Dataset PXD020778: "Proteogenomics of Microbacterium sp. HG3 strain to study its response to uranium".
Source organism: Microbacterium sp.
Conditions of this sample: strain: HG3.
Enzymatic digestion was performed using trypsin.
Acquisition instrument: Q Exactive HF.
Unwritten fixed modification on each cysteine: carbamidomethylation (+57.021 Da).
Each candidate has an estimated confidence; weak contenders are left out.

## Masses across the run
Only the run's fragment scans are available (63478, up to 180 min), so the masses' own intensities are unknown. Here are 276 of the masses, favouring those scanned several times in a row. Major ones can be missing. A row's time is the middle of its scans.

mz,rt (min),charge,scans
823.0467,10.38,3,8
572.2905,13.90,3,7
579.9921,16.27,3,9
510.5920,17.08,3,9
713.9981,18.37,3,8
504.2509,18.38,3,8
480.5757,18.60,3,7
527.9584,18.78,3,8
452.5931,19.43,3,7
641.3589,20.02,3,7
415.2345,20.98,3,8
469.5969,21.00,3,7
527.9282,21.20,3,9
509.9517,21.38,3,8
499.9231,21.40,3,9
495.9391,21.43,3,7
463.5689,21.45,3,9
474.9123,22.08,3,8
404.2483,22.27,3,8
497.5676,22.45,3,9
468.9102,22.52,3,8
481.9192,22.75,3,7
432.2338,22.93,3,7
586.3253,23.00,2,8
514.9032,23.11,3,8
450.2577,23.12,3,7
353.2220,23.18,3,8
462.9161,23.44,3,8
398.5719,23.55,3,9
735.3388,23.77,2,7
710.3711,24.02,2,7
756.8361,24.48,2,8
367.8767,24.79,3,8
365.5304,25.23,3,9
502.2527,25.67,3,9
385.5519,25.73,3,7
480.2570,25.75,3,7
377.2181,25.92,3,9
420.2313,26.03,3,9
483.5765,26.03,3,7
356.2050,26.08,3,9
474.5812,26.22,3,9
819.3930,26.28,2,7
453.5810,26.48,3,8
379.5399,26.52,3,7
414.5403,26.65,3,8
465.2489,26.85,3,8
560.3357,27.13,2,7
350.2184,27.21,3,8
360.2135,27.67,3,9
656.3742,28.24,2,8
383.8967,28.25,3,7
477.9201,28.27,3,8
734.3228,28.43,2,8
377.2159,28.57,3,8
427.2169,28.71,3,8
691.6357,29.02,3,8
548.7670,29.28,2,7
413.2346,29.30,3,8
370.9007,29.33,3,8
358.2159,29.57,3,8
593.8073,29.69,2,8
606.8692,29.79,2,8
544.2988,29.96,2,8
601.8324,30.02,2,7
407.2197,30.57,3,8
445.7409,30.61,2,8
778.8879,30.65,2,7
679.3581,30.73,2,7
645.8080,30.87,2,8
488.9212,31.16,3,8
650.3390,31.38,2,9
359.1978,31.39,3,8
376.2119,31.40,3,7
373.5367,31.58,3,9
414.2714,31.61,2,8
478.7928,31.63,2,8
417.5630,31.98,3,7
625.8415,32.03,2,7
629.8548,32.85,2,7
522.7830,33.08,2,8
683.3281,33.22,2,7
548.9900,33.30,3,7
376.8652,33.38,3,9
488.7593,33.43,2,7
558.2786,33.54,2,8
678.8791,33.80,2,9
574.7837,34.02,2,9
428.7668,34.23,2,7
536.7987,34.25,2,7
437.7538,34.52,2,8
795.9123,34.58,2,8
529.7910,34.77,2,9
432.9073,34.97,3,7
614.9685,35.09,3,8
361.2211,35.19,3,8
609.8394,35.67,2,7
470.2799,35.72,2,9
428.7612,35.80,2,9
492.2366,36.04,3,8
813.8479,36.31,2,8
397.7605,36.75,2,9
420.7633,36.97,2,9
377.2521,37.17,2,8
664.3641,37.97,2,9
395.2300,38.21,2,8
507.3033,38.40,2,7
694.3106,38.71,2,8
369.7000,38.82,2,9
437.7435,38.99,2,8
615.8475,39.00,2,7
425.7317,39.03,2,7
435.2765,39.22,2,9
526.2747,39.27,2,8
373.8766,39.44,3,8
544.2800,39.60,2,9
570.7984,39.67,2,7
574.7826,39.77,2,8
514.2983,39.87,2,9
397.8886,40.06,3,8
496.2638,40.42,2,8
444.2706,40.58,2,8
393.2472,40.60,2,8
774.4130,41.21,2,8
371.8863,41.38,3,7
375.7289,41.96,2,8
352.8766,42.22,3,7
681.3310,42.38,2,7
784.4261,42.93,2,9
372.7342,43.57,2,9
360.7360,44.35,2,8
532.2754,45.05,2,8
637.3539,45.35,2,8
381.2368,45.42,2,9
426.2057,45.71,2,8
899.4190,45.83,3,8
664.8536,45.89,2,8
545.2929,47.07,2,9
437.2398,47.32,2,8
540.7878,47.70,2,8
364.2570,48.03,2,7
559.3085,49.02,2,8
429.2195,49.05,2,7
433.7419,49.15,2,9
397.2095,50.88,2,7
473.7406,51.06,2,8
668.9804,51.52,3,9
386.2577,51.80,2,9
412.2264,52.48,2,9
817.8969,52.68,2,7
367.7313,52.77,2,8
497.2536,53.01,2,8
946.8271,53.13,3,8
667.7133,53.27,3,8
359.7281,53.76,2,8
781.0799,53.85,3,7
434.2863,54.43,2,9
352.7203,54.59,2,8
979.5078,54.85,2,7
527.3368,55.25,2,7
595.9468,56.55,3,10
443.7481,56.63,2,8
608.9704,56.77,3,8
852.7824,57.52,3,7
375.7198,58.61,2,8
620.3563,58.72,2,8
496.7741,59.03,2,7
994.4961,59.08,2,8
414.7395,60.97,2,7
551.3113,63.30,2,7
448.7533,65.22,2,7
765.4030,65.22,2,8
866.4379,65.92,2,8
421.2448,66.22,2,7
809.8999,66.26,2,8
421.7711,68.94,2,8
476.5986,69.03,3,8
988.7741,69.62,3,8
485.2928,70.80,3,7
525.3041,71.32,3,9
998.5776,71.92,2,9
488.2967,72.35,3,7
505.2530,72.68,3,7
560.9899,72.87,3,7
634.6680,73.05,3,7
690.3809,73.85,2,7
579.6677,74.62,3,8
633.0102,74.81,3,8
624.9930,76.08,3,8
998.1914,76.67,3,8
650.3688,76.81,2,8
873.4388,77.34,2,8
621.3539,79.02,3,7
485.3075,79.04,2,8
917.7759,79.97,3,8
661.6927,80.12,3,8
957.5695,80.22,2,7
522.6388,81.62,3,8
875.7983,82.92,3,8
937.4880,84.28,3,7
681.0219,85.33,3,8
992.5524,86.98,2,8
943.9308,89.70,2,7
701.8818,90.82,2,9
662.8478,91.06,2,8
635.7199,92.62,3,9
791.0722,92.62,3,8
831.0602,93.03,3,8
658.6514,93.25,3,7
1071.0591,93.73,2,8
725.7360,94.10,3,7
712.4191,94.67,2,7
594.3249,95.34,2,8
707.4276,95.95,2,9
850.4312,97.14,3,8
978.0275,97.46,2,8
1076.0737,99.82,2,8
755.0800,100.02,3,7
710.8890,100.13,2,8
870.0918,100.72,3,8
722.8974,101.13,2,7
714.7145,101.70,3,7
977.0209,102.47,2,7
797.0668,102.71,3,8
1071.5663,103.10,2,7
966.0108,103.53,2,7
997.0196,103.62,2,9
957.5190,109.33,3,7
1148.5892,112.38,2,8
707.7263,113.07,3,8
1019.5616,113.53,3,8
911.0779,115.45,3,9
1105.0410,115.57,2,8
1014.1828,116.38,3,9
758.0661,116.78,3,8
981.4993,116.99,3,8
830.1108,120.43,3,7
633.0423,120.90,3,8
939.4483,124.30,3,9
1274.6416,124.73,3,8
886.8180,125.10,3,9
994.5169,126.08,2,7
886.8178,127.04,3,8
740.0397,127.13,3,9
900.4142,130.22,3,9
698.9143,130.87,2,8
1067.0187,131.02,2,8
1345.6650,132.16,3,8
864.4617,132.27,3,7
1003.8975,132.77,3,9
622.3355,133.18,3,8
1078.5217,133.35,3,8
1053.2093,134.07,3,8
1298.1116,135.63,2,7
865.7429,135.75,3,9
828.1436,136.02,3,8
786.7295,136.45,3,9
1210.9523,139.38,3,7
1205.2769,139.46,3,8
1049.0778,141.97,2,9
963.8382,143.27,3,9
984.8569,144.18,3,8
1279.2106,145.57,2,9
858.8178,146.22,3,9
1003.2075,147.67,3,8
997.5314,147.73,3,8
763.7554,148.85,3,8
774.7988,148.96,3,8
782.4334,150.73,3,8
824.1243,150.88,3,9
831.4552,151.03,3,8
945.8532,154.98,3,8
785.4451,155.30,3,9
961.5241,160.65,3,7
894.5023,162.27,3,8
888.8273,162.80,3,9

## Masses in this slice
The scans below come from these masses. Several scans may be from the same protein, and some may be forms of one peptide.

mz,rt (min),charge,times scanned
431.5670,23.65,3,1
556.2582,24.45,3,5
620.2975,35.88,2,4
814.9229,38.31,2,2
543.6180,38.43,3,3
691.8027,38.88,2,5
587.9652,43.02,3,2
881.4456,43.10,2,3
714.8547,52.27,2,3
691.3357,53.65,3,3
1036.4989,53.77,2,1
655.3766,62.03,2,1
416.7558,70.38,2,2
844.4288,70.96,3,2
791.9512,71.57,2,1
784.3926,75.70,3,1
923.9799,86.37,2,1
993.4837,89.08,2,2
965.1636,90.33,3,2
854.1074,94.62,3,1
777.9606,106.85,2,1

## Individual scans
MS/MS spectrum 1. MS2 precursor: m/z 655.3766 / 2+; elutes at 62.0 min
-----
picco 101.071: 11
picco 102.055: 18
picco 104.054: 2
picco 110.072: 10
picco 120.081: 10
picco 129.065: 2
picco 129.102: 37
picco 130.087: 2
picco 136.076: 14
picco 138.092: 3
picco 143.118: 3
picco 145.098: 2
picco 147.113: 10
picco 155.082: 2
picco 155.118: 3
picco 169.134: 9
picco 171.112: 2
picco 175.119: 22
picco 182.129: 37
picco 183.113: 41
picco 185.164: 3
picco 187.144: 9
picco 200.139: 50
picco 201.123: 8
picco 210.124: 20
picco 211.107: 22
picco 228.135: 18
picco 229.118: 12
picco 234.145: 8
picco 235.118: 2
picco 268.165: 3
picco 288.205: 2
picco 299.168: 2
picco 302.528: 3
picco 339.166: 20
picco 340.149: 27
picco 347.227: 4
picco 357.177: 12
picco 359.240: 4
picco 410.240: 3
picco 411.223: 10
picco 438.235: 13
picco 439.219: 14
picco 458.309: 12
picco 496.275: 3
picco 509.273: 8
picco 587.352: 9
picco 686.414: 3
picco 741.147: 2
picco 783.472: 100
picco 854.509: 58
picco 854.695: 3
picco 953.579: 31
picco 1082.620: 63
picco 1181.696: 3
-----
Fragment ions: a1 = 101.07, E immonium = 102.06, int(VA-CO) = 143.12, int(VA) = 171.11, y1 = 175.12, a2 = 200.14, int(VE-CO) = 201.12, b2-H2O = 210.12, b2-NH3 = 211.11, b2 = 228.14, int(VE) = 229.12, int(VAP) = 268.17, y2 = 288.21, b3-H2O = 339.17, b3-NH3 = 340.15, b3 = 357.18, y3 = 359.24, b4-H2O = 438.24, b4-NH3 = 439.22, y4 = 458.31, int(PVEVA) = 496.28, b5-H2O = 509.27, y5 = 587.35, y6 = 686.41, y7 = 783.47, y8 = 854.51, y9 = 953.58, y10 = 1082.62, y11 = 1181.70
Leading candidate: QVEVAPVEVALR
Confidence in the match: very high, 99%

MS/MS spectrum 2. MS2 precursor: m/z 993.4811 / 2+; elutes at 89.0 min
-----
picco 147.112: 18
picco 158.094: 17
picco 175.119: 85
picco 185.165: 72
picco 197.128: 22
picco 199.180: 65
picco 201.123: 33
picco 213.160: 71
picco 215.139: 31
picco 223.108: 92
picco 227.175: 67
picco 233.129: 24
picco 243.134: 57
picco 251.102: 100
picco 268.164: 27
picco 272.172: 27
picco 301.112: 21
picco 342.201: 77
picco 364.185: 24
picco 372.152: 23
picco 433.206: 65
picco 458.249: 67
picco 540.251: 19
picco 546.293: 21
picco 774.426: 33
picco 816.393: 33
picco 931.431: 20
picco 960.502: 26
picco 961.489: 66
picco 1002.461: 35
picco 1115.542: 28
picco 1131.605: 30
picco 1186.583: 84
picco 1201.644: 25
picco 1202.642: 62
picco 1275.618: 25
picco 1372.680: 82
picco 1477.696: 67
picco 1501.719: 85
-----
Fragment ions: y1-NH3 = 158.09, y1 = 175.12, y2 = 272.17, b4 = 301.11, b5 = 372.15, y3 = 458.25, y7 = 816.39, y8 = 931.43, y9 = 1002.46, y10 = 1115.54, y11 = 1186.58, y13 = 1372.68, y14 = 1501.72
Leading candidate: GGGEALESVALADSGVDWPR
Confidence in the match: very high, 99%

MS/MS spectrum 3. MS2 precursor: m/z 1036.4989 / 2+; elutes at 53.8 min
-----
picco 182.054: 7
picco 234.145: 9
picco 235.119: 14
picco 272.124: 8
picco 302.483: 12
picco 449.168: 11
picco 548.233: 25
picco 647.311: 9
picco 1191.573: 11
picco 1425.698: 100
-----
Fragment ions: y2 = 234.15, int(PH) = 235.12, b3 = 272.12, int(GDEF) = 449.17, b5 = 548.23, b6 = 647.31, y13 = 1191.57, y15 = 1425.70
Leading candidate: VGDEFVPHSAEGAAATLDASK
Confidence in the match: high, 90%

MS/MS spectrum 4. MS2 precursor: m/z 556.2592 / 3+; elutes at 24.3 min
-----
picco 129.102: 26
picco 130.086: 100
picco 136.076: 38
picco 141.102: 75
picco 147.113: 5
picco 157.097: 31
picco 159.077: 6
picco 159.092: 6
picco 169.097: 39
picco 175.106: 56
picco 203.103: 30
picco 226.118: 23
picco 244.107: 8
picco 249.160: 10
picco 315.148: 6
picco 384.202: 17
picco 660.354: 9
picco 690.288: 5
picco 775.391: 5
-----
Fragment ions: Y immonium = 136.08, W immonium = 159.09, a2 = 175.11, b2 = 203.10, int(PAG) = 226.12, y6 = 660.35, int(PAGWYD) = 690.29, y7 = 775.39
Leading candidate: TTPAGWYDDGSGRQR
Confidence in the match: low, 60%
From: DUF2510 domain-containing protein (NMQ05_06520, A0ACD4B9Q2, Microbacterium maritypicum), if the peptide is right

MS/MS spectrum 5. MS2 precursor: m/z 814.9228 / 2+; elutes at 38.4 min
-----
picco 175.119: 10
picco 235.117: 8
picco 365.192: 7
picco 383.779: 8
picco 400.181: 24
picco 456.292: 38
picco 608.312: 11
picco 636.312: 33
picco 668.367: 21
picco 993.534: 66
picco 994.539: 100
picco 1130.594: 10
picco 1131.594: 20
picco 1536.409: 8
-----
Fragment ions: y1 = 175.12, int(HP) = 235.12, int(AGVH) = 365.19, b5 = 400.18, y4 = 456.29, a7 = 608.31, b7 = 636.31, y6 = 668.37, y9 = 993.53, y10 = 1130.59
Leading candidate: VGDAGVHPVEPDALPR
Confidence in the match: high, 90%

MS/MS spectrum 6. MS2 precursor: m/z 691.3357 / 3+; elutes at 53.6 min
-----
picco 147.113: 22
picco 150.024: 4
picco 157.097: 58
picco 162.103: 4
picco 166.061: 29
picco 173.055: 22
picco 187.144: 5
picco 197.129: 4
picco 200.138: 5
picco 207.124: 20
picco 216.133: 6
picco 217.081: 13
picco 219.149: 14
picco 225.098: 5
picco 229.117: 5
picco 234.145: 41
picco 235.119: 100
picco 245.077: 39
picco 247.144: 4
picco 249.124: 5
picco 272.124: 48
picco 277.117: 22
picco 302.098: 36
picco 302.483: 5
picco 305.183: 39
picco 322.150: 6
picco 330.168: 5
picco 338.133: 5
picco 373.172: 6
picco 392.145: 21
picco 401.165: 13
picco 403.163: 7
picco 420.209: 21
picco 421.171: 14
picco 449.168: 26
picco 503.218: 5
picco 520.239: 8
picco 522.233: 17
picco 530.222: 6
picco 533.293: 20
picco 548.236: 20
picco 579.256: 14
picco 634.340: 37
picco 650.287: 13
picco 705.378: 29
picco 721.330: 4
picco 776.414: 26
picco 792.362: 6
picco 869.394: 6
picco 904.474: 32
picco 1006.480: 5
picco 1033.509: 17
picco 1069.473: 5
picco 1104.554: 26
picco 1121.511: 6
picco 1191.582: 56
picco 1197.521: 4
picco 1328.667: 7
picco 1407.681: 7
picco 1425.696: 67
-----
Same neutral mass as scan 3, in a different charge state and at about the same time. Shared peaks include scan 3's b3, b5, y2, y13 and y15.
Fragment ions: y1 = 147.11, b2 = 157.10, int(GD) = 173.06, int(VP) = 197.13, int(PH-CO) = 207.12, y2-H2O = 216.13, int(DE-CO) = 217.08, int(FV-CO) = 219.15, int(HS) = 225.10, int(LD) = 229.12, y2 = 234.15, int(PH) = 235.12, int(DE) = 245.08, int(FV) = 247.14, int(EF-CO) = 249.12, b3 = 272.12, int(EF) = 277.12, int(GDE) = 302.10, y3 = 305.18, int(PHS) = 322.15, int(TLD) = 330.17, a4 = 373.17, int(DEF) = 392.15, b4 = 401.17, y4 = 420.21, int(GDEF) = 449.17, a5 = 520.24, int(PHSAE) = 522.23, b5-H2O = 530.22, y5 = 533.29, b5 = 548.24, int(PHSAEG) = 579.26, y6 = 634.34, y7 = 705.38, y8 = 776.41, y10 = 904.47, y11 = 1033.51, y12 = 1104.55, y13 = 1191.58, y15-H2O = 1407.68, y15 = 1425.70
Leading candidate: VGDEFVPHSAEGAAATLDASK
Confidence in the match: very high, 99%

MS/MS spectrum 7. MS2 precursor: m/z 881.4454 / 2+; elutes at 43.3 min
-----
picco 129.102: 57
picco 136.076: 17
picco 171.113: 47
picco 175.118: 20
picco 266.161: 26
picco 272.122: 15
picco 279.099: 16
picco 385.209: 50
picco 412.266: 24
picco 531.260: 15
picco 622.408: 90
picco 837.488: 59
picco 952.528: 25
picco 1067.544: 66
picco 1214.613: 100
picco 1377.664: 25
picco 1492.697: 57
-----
Fragment ions: y1-H2O = 129.10, Y immonium = 136.08, b2 = 171.11, int(HK) = 266.16, int(GVD) = 272.12, int(DY) = 279.10, b4 = 385.21, y3 = 412.27, y5 = 622.41, y7 = 837.49, y8 = 952.53, y9 = 1067.54, y10 = 1214.61, y11 = 1377.66, y12 = 1492.70
Leading candidate: LGVDYFDDSQPLHKK
Confidence in the match: very high, 99%

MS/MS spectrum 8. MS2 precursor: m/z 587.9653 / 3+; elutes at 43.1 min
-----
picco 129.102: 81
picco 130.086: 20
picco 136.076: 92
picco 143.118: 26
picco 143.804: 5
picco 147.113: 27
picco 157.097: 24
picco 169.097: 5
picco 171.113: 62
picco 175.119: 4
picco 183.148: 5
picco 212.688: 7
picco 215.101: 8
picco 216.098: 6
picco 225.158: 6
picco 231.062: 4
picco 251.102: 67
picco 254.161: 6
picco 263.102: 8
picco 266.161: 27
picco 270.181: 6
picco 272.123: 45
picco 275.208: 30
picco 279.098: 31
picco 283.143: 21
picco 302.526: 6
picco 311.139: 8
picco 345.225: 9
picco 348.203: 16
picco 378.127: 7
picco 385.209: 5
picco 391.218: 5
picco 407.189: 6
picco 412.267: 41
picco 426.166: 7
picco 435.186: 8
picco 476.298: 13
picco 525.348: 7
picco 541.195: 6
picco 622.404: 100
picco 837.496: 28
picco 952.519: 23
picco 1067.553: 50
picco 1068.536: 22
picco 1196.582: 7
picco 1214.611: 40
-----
The same neutral mass as scan 7, in a different charge state and at about the same time. Recurring here: that scan's b2, b4, y3, y5, y7, y8, y9 and y10.
Fragment ions: y1-H2O = 129.10, y1-NH3 = 130.09, Y immonium = 136.08, a2 = 143.12, y1 = 147.11, int(GV) = 157.10, b2 = 171.11, int(VD) = 215.10, int(SQ) = 216.10, int(DD) = 231.06, int(DY-CO) = 251.10, int(FD) = 263.10, int(HK) = 266.16, b3 = 270.18, int(GVD) = 272.12, y2 = 275.21, int(DY) = 279.10, int(YF-CO) = 283.14, int(YF) = 311.14, int(PLH) = 348.20, int(FDD) = 378.13, b4 = 385.21, y3 = 412.27, int(DYF) = 426.17, int(GVDY) = 435.19, int(PLHK) = 476.30, y4 = 525.35, int(DYFD) = 541.20, y5 = 622.40, y7 = 837.50, y8 = 952.52, y9 = 1067.55, y10 = 1214.61
Leading candidate: LGVDYFDDSQPLHKK
Confidence in the match: very high, 99%

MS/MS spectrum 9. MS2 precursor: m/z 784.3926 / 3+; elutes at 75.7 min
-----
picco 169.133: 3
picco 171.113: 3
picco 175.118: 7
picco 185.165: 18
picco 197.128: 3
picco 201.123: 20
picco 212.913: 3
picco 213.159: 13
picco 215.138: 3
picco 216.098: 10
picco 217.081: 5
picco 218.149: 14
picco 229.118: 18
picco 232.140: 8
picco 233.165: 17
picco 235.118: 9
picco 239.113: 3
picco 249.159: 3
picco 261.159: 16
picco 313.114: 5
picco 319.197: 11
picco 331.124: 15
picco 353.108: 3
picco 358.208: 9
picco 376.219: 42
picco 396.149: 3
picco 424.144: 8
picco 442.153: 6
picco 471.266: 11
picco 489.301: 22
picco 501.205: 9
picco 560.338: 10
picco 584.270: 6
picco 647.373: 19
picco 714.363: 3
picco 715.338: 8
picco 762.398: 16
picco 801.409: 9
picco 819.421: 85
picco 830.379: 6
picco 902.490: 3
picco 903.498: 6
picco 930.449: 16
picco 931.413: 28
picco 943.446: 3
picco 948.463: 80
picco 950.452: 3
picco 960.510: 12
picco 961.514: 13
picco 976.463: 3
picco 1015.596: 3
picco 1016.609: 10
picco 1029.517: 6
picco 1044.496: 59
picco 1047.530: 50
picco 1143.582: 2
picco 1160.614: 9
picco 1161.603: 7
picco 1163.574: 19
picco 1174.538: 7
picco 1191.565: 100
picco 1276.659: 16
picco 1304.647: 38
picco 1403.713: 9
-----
Fragment ions: int(LG) = 171.11, int(IV-CO) = 185.17, y2-NH3 = 201.12, int(IV) = 213.16, b2 = 216.10, int(SE) = 217.08, y2 = 218.15, int(VE) = 229.12, int(LF-CO) = 233.17, int(LF) = 261.16, b3-H2O = 313.11, y3 = 319.20, b3 = 331.12, y4-H2O = 358.21, y4 = 376.22, y5 = 489.30, y6 = 560.34, y7 = 647.37, b6 = 715.34, y8 = 762.40, y9-H2O = 801.41, y9 = 819.42, y10-H2O = 930.45, b8 = 931.41, y10 = 948.46, y11-H2O = 1029.52, b9 = 1044.50, y11 = 1047.53, y12-NH3 = 1143.58, y12 = 1160.61, a10 = 1163.57, b10-NH3 = 1174.54, b10 = 1191.57, a11 = 1276.66, b11 = 1304.65, b12 = 1403.71
Leading candidate: TNDVERSELFIVEGDSALGTAK
Confidence in the match: very high, 99%

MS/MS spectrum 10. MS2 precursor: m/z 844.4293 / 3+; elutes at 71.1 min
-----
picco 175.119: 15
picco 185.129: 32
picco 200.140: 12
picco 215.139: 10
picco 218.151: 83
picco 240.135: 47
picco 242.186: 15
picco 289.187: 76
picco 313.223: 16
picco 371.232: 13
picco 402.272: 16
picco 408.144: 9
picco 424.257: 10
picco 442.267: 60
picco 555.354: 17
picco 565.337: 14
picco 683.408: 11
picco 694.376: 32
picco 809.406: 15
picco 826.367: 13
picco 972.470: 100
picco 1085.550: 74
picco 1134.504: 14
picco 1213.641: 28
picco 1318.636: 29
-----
Fragment ions: b2 = 185.13, y2-H2O = 200.14, y2 = 218.15, int(LK) = 242.19, y3 = 289.19, b3 = 313.22, int(LKE) = 371.23, y4 = 402.27, int(YDE) = 408.14, b4-H2O = 424.26, b4 = 442.27, b5 = 555.35, y5 = 565.34, b6 = 683.41, y6 = 694.38, y7 = 809.41, y8 = 972.47, y9 = 1085.55, y10 = 1213.64, b12 = 1318.64
Leading candidate: ALKELQDDGGYQKIYDEYLAAK
Confidence in the match: very high, 99%

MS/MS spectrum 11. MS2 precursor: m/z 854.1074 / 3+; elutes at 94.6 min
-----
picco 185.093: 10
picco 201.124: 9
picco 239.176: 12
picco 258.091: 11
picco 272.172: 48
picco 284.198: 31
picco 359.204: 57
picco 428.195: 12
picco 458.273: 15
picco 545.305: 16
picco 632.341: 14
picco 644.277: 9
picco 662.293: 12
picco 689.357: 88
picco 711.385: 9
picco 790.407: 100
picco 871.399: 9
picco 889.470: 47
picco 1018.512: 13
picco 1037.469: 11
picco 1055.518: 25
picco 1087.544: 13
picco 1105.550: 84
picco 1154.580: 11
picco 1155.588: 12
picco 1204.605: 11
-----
Fragment ions: int(SP) = 185.09, int(VT) = 201.12, int(PC) = 258.09, y2 = 272.17, b3 = 284.20, y3 = 359.20, int(IPCG) = 428.20, y4 = 458.27, y5 = 545.31, y6 = 632.34, y7 = 689.36, b7 = 711.39, y8 = 790.41, y9 = 889.47, y10 = 1018.51, b11 = 1055.52, y11-H2O = 1087.54, y11 = 1105.55, b12 = 1154.58, b12+i = 1155.59, y12 = 1204.61
Leading candidate: GIIPCGITDAGVTTVSEVTGSSVSPR
Confidence in the match: high, 90%

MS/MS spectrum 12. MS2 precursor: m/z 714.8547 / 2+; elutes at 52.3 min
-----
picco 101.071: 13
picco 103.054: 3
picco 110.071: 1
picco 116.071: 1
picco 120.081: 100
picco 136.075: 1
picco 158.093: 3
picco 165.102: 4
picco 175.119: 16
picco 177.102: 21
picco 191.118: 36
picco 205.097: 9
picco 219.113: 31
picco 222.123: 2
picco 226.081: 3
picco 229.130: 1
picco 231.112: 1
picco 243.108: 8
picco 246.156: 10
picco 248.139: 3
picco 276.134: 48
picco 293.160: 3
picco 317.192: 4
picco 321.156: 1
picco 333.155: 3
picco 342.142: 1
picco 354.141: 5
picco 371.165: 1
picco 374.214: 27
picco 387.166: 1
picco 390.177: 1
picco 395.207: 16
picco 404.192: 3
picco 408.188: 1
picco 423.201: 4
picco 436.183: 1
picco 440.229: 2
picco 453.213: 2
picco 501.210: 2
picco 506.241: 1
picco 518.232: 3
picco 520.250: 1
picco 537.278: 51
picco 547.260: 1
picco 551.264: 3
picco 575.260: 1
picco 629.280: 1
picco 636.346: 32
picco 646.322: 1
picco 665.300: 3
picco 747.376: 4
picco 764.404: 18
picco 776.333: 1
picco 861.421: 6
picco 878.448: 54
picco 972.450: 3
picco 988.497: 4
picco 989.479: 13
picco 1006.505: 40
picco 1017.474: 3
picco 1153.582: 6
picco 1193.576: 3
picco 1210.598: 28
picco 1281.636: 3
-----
Fragment ions: Q immonium = 101.07, F immonium = 120.08, Y immonium = 136.08, y1-NH3 = 158.09, y1 = 175.12, int(GF-CO) = 177.10, a2 = 191.12, int(GF) = 205.10, b2 = 219.11, y2-NH3 = 229.13, int(QN) = 243.11, y2 = 246.16, a3 = 248.14, b3 = 276.13, y3 = 317.19, int(GFQ) = 333.16, int(QNQ) = 371.17, y4 = 374.21, int(FQN) = 390.18, a4 = 395.21, int(AGFQ) = 404.19, b4 = 423.20, int(FQNQ) = 518.23, y5-NH3 = 520.25, y5 = 537.28, b5 = 551.26, y6 = 636.35, b6 = 665.30, y7-NH3 = 747.38, y7 = 764.40, b7-NH3 = 776.33, y8-NH3 = 861.42, y8 = 878.45, y9-NH3 = 989.48, y9 = 1006.51, y10 = 1153.58, y11-NH3 = 1193.58, y11 = 1210.60, y12 = 1281.64
Leading candidate: FAGFQNQVYGAAR
Confidence in the match: very high, 99%

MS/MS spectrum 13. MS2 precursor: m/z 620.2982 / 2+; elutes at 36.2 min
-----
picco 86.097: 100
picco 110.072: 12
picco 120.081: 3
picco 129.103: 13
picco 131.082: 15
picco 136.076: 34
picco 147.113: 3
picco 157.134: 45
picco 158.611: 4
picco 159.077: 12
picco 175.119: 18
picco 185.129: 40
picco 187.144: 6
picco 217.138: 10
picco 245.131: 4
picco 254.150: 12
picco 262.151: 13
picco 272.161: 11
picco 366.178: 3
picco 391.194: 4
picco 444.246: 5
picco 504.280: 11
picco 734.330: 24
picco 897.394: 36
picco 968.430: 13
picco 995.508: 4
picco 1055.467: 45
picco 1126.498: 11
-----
Fragment ions: L/I immonium = 86.10, int(AS-CO) = 131.08, Y immonium = 136.08, a2 = 157.13, int(AS) = 159.08, y1 = 175.12, b2 = 185.13, b3-H2O = 254.15, y2 = 262.15, b3 = 272.16, y3 = 391.19, y4 = 504.28, y6 = 734.33, y7 = 897.39, y8 = 968.43, y9 = 1055.47, y10 = 1126.50
Leading candidate: LASAYDDIESR
Confidence in the match: very high, 99%
From: RNA nucleotidyltransferase (NS220_01220, A0A147F1A9, Microbacterium testaceum)

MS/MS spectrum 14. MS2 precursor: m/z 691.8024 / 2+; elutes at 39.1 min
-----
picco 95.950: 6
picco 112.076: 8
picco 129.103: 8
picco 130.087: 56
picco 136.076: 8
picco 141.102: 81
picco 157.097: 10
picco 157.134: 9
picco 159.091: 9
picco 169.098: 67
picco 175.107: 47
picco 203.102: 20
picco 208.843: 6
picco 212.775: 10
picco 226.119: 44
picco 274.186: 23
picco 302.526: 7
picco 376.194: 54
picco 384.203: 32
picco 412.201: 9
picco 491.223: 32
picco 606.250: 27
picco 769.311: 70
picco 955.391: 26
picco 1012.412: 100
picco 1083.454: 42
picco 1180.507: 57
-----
Fragment ions: Y immonium = 136.08, int(PA-CO) = 141.10, W immonium = 159.09, int(PA) = 169.10, a2 = 175.11, b2 = 203.10, int(PAG) = 226.12, y4 = 376.19, int(PAGW) = 412.20, y5 = 491.22, y6 = 606.25, y7 = 769.31, y8 = 955.39, y9 = 1012.41, y10 = 1083.45, y11 = 1180.51
Leading candidate: TTPAGWYDDGSGR
Confidence in the match: very high, 99%
From: DUF2510 domain-containing protein (NMQ05_06520, A0ACD4B9Q2, Microbacterium maritypicum)

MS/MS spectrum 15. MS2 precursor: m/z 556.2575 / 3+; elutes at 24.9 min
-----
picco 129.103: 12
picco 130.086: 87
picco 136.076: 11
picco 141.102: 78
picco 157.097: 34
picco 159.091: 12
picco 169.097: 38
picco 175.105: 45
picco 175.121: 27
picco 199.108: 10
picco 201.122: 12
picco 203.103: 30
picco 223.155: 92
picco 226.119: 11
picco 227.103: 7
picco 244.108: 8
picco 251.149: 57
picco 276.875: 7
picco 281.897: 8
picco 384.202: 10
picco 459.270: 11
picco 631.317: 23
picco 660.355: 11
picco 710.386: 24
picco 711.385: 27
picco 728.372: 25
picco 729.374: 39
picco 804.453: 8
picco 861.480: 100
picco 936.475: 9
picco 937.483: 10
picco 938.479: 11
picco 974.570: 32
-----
Fragment ions: Y immonium = 136.08, W immonium = 159.09, a2 = 175.11, y1 = 175.12, b2 = 203.10, y3 = 459.27, y6 = 660.36
Leading candidate: TTPAGWYDDGSGRQR
Confidence in the match: high, 90%
From: DUF2510 domain-containing protein (NMQ05_06520, A0ACD4B9Q2, Microbacterium maritypicum)
Another precursor seems to contribute: VEDRPLPEPGDGQVR (3+, m/z 555.28): y6 = 631.32, b6 = 710.39, y7 = 728.37, b8 = 936.48

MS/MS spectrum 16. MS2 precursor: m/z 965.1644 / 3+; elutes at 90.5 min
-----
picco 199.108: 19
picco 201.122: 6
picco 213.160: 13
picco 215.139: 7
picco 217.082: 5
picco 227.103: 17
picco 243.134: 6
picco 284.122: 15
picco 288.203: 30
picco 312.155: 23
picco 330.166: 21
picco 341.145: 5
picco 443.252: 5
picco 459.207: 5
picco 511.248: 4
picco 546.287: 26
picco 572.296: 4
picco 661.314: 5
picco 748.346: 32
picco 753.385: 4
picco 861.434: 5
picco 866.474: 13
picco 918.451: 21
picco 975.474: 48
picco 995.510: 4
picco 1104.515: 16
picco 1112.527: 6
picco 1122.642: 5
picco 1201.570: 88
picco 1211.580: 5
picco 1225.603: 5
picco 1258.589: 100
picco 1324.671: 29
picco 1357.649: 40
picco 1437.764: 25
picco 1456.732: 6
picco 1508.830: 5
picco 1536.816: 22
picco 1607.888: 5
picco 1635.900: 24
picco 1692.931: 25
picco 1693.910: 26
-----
Fragment ions: int(EP-CO) = 199.11, b2 = 201.12, int(LV) = 213.16, int(EI-CO) = 215.14, int(SE) = 217.08, int(EP) = 227.10, int(EI) = 243.13, int(GPE) = 284.12, y2 = 288.20, b3-H2O = 312.16, b3 = 330.17, int(GPEG) = 341.15, b4 = 443.25, int(SEIE) = 459.21, y4 = 546.29, b5 = 572.30, y5 = 661.31, y6 = 748.35, y7 = 861.43, y8 = 918.45, y9 = 975.47, y10 = 1104.52, b10 = 1112.53, y11 = 1201.57, b11 = 1225.60, y12 = 1258.59, b12 = 1324.67, y13 = 1357.65, b13 = 1437.76, y14 = 1456.73, a14 = 1508.83, b14 = 1536.82, b15 = 1635.90, b16 = 1692.93
Leading candidate: LSEIEPDGRDLVLVVGPEGGISDEELR
Confidence in the match: very high, 99%

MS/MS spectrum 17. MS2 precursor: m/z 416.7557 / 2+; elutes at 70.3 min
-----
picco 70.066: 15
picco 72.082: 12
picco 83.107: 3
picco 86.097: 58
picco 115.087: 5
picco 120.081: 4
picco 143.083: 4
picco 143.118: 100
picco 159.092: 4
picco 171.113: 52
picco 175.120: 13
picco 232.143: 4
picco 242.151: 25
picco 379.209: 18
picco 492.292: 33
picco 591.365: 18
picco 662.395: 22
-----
Fragment ions: V immonium = 72.08, L/I immonium = 86.10, F immonium = 120.08, a2 = 143.12, b2 = 171.11, y1 = 175.12, y2 = 232.14, b3 = 242.15, y3 = 379.21, y4 = 492.29, y5 = 591.37, y6 = 662.40
Leading candidate: GLAVLFGR
Confidence in the match: high, 85%
Alternative assignments: VAAVLGFR, very low, 15%
From: Thiamine-monophosphate kinase (thiL, A0AAJ5SFX4, Microbacterium maritypicum)

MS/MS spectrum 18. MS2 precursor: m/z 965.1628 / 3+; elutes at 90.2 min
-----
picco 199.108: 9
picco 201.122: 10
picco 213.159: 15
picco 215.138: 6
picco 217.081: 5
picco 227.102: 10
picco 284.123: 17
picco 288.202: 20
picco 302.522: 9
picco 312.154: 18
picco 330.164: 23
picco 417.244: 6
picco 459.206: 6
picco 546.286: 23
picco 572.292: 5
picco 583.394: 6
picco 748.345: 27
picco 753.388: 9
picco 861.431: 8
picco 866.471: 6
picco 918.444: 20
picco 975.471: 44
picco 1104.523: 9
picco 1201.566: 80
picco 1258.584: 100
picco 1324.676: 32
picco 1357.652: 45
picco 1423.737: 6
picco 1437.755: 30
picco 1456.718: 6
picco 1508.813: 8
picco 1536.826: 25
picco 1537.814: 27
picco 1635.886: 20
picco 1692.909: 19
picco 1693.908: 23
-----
The same precursor as scan 16 and at about the same time. Recurring here: scan 16's y7, y8, y9, y10, y11, y12, y13 and y14.
Fragment ions: int(EP-CO) = 199.11, b2 = 201.12, int(LV) = 213.16, int(SE) = 217.08, int(EP) = 227.10, int(GPE) = 284.12, y2 = 288.20, b3-H2O = 312.15, b3 = 330.16, y3 = 417.24, int(SEIE) = 459.21, y4 = 546.29, b5 = 572.29, y6 = 748.35, y7 = 861.43, y8 = 918.44, y9 = 975.47, y10 = 1104.52, y11 = 1201.57, y12 = 1258.58, b12 = 1324.68, y13 = 1357.65, b13 = 1437.76, y14 = 1456.72, b14 = 1536.83, b15 = 1635.89, b16 = 1692.91, b16+i = 1693.91
Leading candidate: LSEIEPDGRDLVLVVGPEGGISDEELR
Confidence in the match: very high, 99%

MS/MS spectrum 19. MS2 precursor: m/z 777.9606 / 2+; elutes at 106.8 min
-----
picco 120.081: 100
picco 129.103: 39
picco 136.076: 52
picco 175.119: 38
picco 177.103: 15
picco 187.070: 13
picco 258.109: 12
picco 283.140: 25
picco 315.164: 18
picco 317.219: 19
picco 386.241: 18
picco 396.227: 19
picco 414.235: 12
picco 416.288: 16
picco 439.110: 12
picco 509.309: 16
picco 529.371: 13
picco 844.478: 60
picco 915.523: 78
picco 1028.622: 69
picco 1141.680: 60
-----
Fragment ions: a2 = 129.10, int(GE) = 187.07, int(AGE) = 258.11, b4-H2O = 283.14, int(GGSI) = 315.16, y3 = 317.22, a5 = 386.24, b5-H2O = 396.23, b5 = 414.24, y4 = 416.29, b6-H2O = 509.31, y5 = 529.37, y8 = 844.48, y9 = 915.52, y11 = 1141.68
Leading candidate: VGGSILLAGEELVGLK
Confidence in the match: high, 90%

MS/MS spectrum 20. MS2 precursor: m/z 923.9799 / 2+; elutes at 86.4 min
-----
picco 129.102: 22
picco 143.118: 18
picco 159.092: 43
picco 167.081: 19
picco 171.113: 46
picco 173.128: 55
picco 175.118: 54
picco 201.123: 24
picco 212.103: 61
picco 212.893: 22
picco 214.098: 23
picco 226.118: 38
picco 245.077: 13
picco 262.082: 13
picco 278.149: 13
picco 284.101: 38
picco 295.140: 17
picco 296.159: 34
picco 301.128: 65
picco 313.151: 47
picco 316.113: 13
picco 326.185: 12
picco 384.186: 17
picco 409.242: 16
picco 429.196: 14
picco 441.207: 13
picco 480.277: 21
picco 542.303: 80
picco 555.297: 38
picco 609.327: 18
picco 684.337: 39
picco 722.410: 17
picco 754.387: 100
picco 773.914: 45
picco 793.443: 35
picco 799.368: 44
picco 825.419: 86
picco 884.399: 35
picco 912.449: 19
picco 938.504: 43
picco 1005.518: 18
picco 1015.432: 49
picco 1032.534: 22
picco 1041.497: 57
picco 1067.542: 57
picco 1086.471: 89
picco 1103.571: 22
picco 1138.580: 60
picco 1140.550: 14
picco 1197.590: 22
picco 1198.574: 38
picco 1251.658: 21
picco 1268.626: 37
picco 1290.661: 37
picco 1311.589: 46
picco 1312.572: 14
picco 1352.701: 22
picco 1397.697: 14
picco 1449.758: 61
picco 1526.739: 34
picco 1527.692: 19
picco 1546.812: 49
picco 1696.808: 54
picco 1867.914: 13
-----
Fragment ions: W immonium = 159.09, y1 = 175.12, int(GAP) = 226.12, int(PPT-H2O) = 278.15, b2-NH3 = 284.10, int(PPT) = 296.16, b2 = 301.13, y3-NH3 = 326.19, int(PPTL) = 409.24, int(PPTLA) = 480.28, y6 = 542.30, y8 = 754.39, y16²⁺ = 773.91, y9 = 825.42, y10 = 938.50, y11 = 1067.54, y12 = 1138.58, y13 = 1251.66, y14 = 1352.70, y15 = 1449.76, y16 = 1546.81
Leading candidate: WNPPTLAELAPDAGAPAR
Confidence in the match: very high, 99%

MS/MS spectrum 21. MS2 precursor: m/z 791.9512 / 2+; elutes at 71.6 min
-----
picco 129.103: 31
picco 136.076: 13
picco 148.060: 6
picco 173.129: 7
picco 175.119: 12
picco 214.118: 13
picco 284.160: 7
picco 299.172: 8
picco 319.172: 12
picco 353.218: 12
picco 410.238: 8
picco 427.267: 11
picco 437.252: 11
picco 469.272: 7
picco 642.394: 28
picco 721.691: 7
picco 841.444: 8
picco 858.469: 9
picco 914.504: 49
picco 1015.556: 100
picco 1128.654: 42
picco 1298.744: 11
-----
Fragment ions: a2 = 129.10, y1 = 175.12, b3 = 214.12, int(GAGL) = 299.17, y3 = 319.17, b6-H2O = 437.25, y6 = 642.39, y9 = 914.50, y10 = 1015.56, y13 = 1298.74
Leading candidate: GVGAGLITGSQPLLGSR
Confidence in the match: very high, 99%
From: ROK family transcriptional regulator (PWF71_04870, A0AAJ6AQM3, Microbacterium maritypicum)

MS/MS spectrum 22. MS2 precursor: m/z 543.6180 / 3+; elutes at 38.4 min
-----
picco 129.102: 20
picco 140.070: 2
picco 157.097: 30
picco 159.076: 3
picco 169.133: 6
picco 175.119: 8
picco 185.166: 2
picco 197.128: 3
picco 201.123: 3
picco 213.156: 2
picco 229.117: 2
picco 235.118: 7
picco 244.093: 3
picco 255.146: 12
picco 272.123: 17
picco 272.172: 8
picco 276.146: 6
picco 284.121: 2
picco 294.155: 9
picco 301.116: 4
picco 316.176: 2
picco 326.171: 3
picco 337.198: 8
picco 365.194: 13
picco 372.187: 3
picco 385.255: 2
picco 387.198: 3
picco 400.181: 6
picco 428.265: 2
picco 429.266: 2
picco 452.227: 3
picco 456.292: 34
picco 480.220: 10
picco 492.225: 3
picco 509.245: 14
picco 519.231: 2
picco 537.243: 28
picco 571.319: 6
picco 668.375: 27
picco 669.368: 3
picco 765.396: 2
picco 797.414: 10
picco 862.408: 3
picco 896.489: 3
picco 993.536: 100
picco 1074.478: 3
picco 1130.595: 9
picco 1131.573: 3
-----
Same neutral mass as scan 5, in a different charge state and at about the same time. Shared peaks include scan 5's b5, y1, y4, y6, y9 and y10.
Fragment ions: a2 = 129.10, b2 = 157.10, int(PV-CO) = 169.13, y1 = 175.12, int(PV) = 197.13, int(VE-CO) = 201.12, int(VE) = 229.12, int(HP) = 235.12, int(GDA) = 244.09, y2-NH3 = 255.15, b3 = 272.12, y2 = 272.17, int(GVH) = 294.16, int(GDAG) = 301.12, int(PVE) = 326.17, int(AGVH) = 365.19, a5 = 372.19, y3 = 385.26, b5 = 400.18, y4 = 456.29, y5 = 571.32, y6 = 668.38, y15²⁺ = 765.40, y7 = 797.41, y8 = 896.49, y9 = 993.54, y10 = 1130.60
Leading candidate: VGDAGVHPVEPDALPR
Confidence in the match: very high, 99%

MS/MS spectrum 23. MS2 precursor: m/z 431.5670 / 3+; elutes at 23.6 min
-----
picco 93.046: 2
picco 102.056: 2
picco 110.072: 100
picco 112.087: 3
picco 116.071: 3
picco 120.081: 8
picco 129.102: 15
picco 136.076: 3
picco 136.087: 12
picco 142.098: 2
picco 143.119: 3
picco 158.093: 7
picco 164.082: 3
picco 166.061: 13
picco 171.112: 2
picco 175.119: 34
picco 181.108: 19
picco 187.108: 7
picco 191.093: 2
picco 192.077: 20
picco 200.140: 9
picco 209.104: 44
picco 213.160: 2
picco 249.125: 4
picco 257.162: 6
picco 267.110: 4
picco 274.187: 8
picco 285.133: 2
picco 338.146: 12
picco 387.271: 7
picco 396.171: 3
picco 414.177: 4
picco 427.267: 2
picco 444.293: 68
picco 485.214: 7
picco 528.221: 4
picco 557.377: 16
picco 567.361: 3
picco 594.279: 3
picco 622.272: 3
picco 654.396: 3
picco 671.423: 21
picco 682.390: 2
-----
Fragment ions: E immonium = 102.06, H immonium = 110.07, R-NH3 immonium = 112.09, F immonium = 120.08, int(IG-CO) = 143.12, y1-NH3 = 158.09, int(IG) = 171.11, y1 = 175.12, a2 = 181.11, b2-H2O = 191.09, b2 = 209.10, int(LV) = 213.16, y2-NH3 = 257.16, int(HE) = 267.11, y2 = 274.19, int(FH) = 285.13, b3 = 338.15, y3 = 387.27, int(HEF) = 414.18, y4-NH3 = 427.27, y4 = 444.29, b4 = 485.21, int(EFHN) = 528.22, y5 = 557.38, a5 = 594.28, b5 = 622.27, y6-NH3 = 654.40, y6 = 671.42
Leading candidate: AHEFHNIGLVR
Confidence in the match: very high, 99%

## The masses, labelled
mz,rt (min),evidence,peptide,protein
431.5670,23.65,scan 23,AHEFHNIGLVR,-
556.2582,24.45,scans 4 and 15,TTPAGWYDDGSGRQR,DUF2510 domain-containing protein (A0ACD4B9Q2)
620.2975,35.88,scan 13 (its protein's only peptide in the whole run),LASAYDDIESR,RNA nucleotidyltransferase (A0A147F1A9) (rests on one peptide)
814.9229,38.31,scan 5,VGDAGVHPVEPDALPR,-
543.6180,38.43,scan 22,VGDAGVHPVEPDALPR,-
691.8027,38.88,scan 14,TTPAGWYDDGSGR,DUF2510 domain-containing protein (A0ACD4B9Q2)
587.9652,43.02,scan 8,LGVDYFDDSQPLHKK,-
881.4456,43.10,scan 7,LGVDYFDDSQPLHKK,-
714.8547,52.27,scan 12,FAGFQNQVYGAAR,-
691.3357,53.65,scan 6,VGDEFVPHSAEGAAATLDASK,-
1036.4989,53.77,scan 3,VGDEFVPHSAEGAAATLDASK,-
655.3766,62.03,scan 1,QVEVAPVEVALR,-
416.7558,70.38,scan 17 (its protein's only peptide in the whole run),GLAVLFGR,thiL (rests on one peptide)
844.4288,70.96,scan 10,ALKELQDDGGYQKIYDEYLAAK,-
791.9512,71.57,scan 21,GVGAGLITGSQPLLGSR,ROK family transcriptional regulator (A0AAJ6AQM3)
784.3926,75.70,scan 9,TNDVERSELFIVEGDSALGTAK,-
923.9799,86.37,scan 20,WNPPTLAELAPDAGAPAR,-
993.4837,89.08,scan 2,GGGEALESVALADSGVDWPR,-
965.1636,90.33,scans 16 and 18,LSEIEPDGRDLVLVVGPEGGISDEELR,-
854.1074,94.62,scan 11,GIIPCGITDAGVTTVSEVTGSSVSPR,-
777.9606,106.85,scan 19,VGGSILLAGEELVGLK,-

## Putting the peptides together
- Scans 14 and 15: 2 peptides of DUF2510 domain-containing protein (NMQ05_06520, A0ACD4B9Q2, Microbacterium maritypicum). These scans cover residues 2-16 of its 368 residues. Scan 4 may belong here too.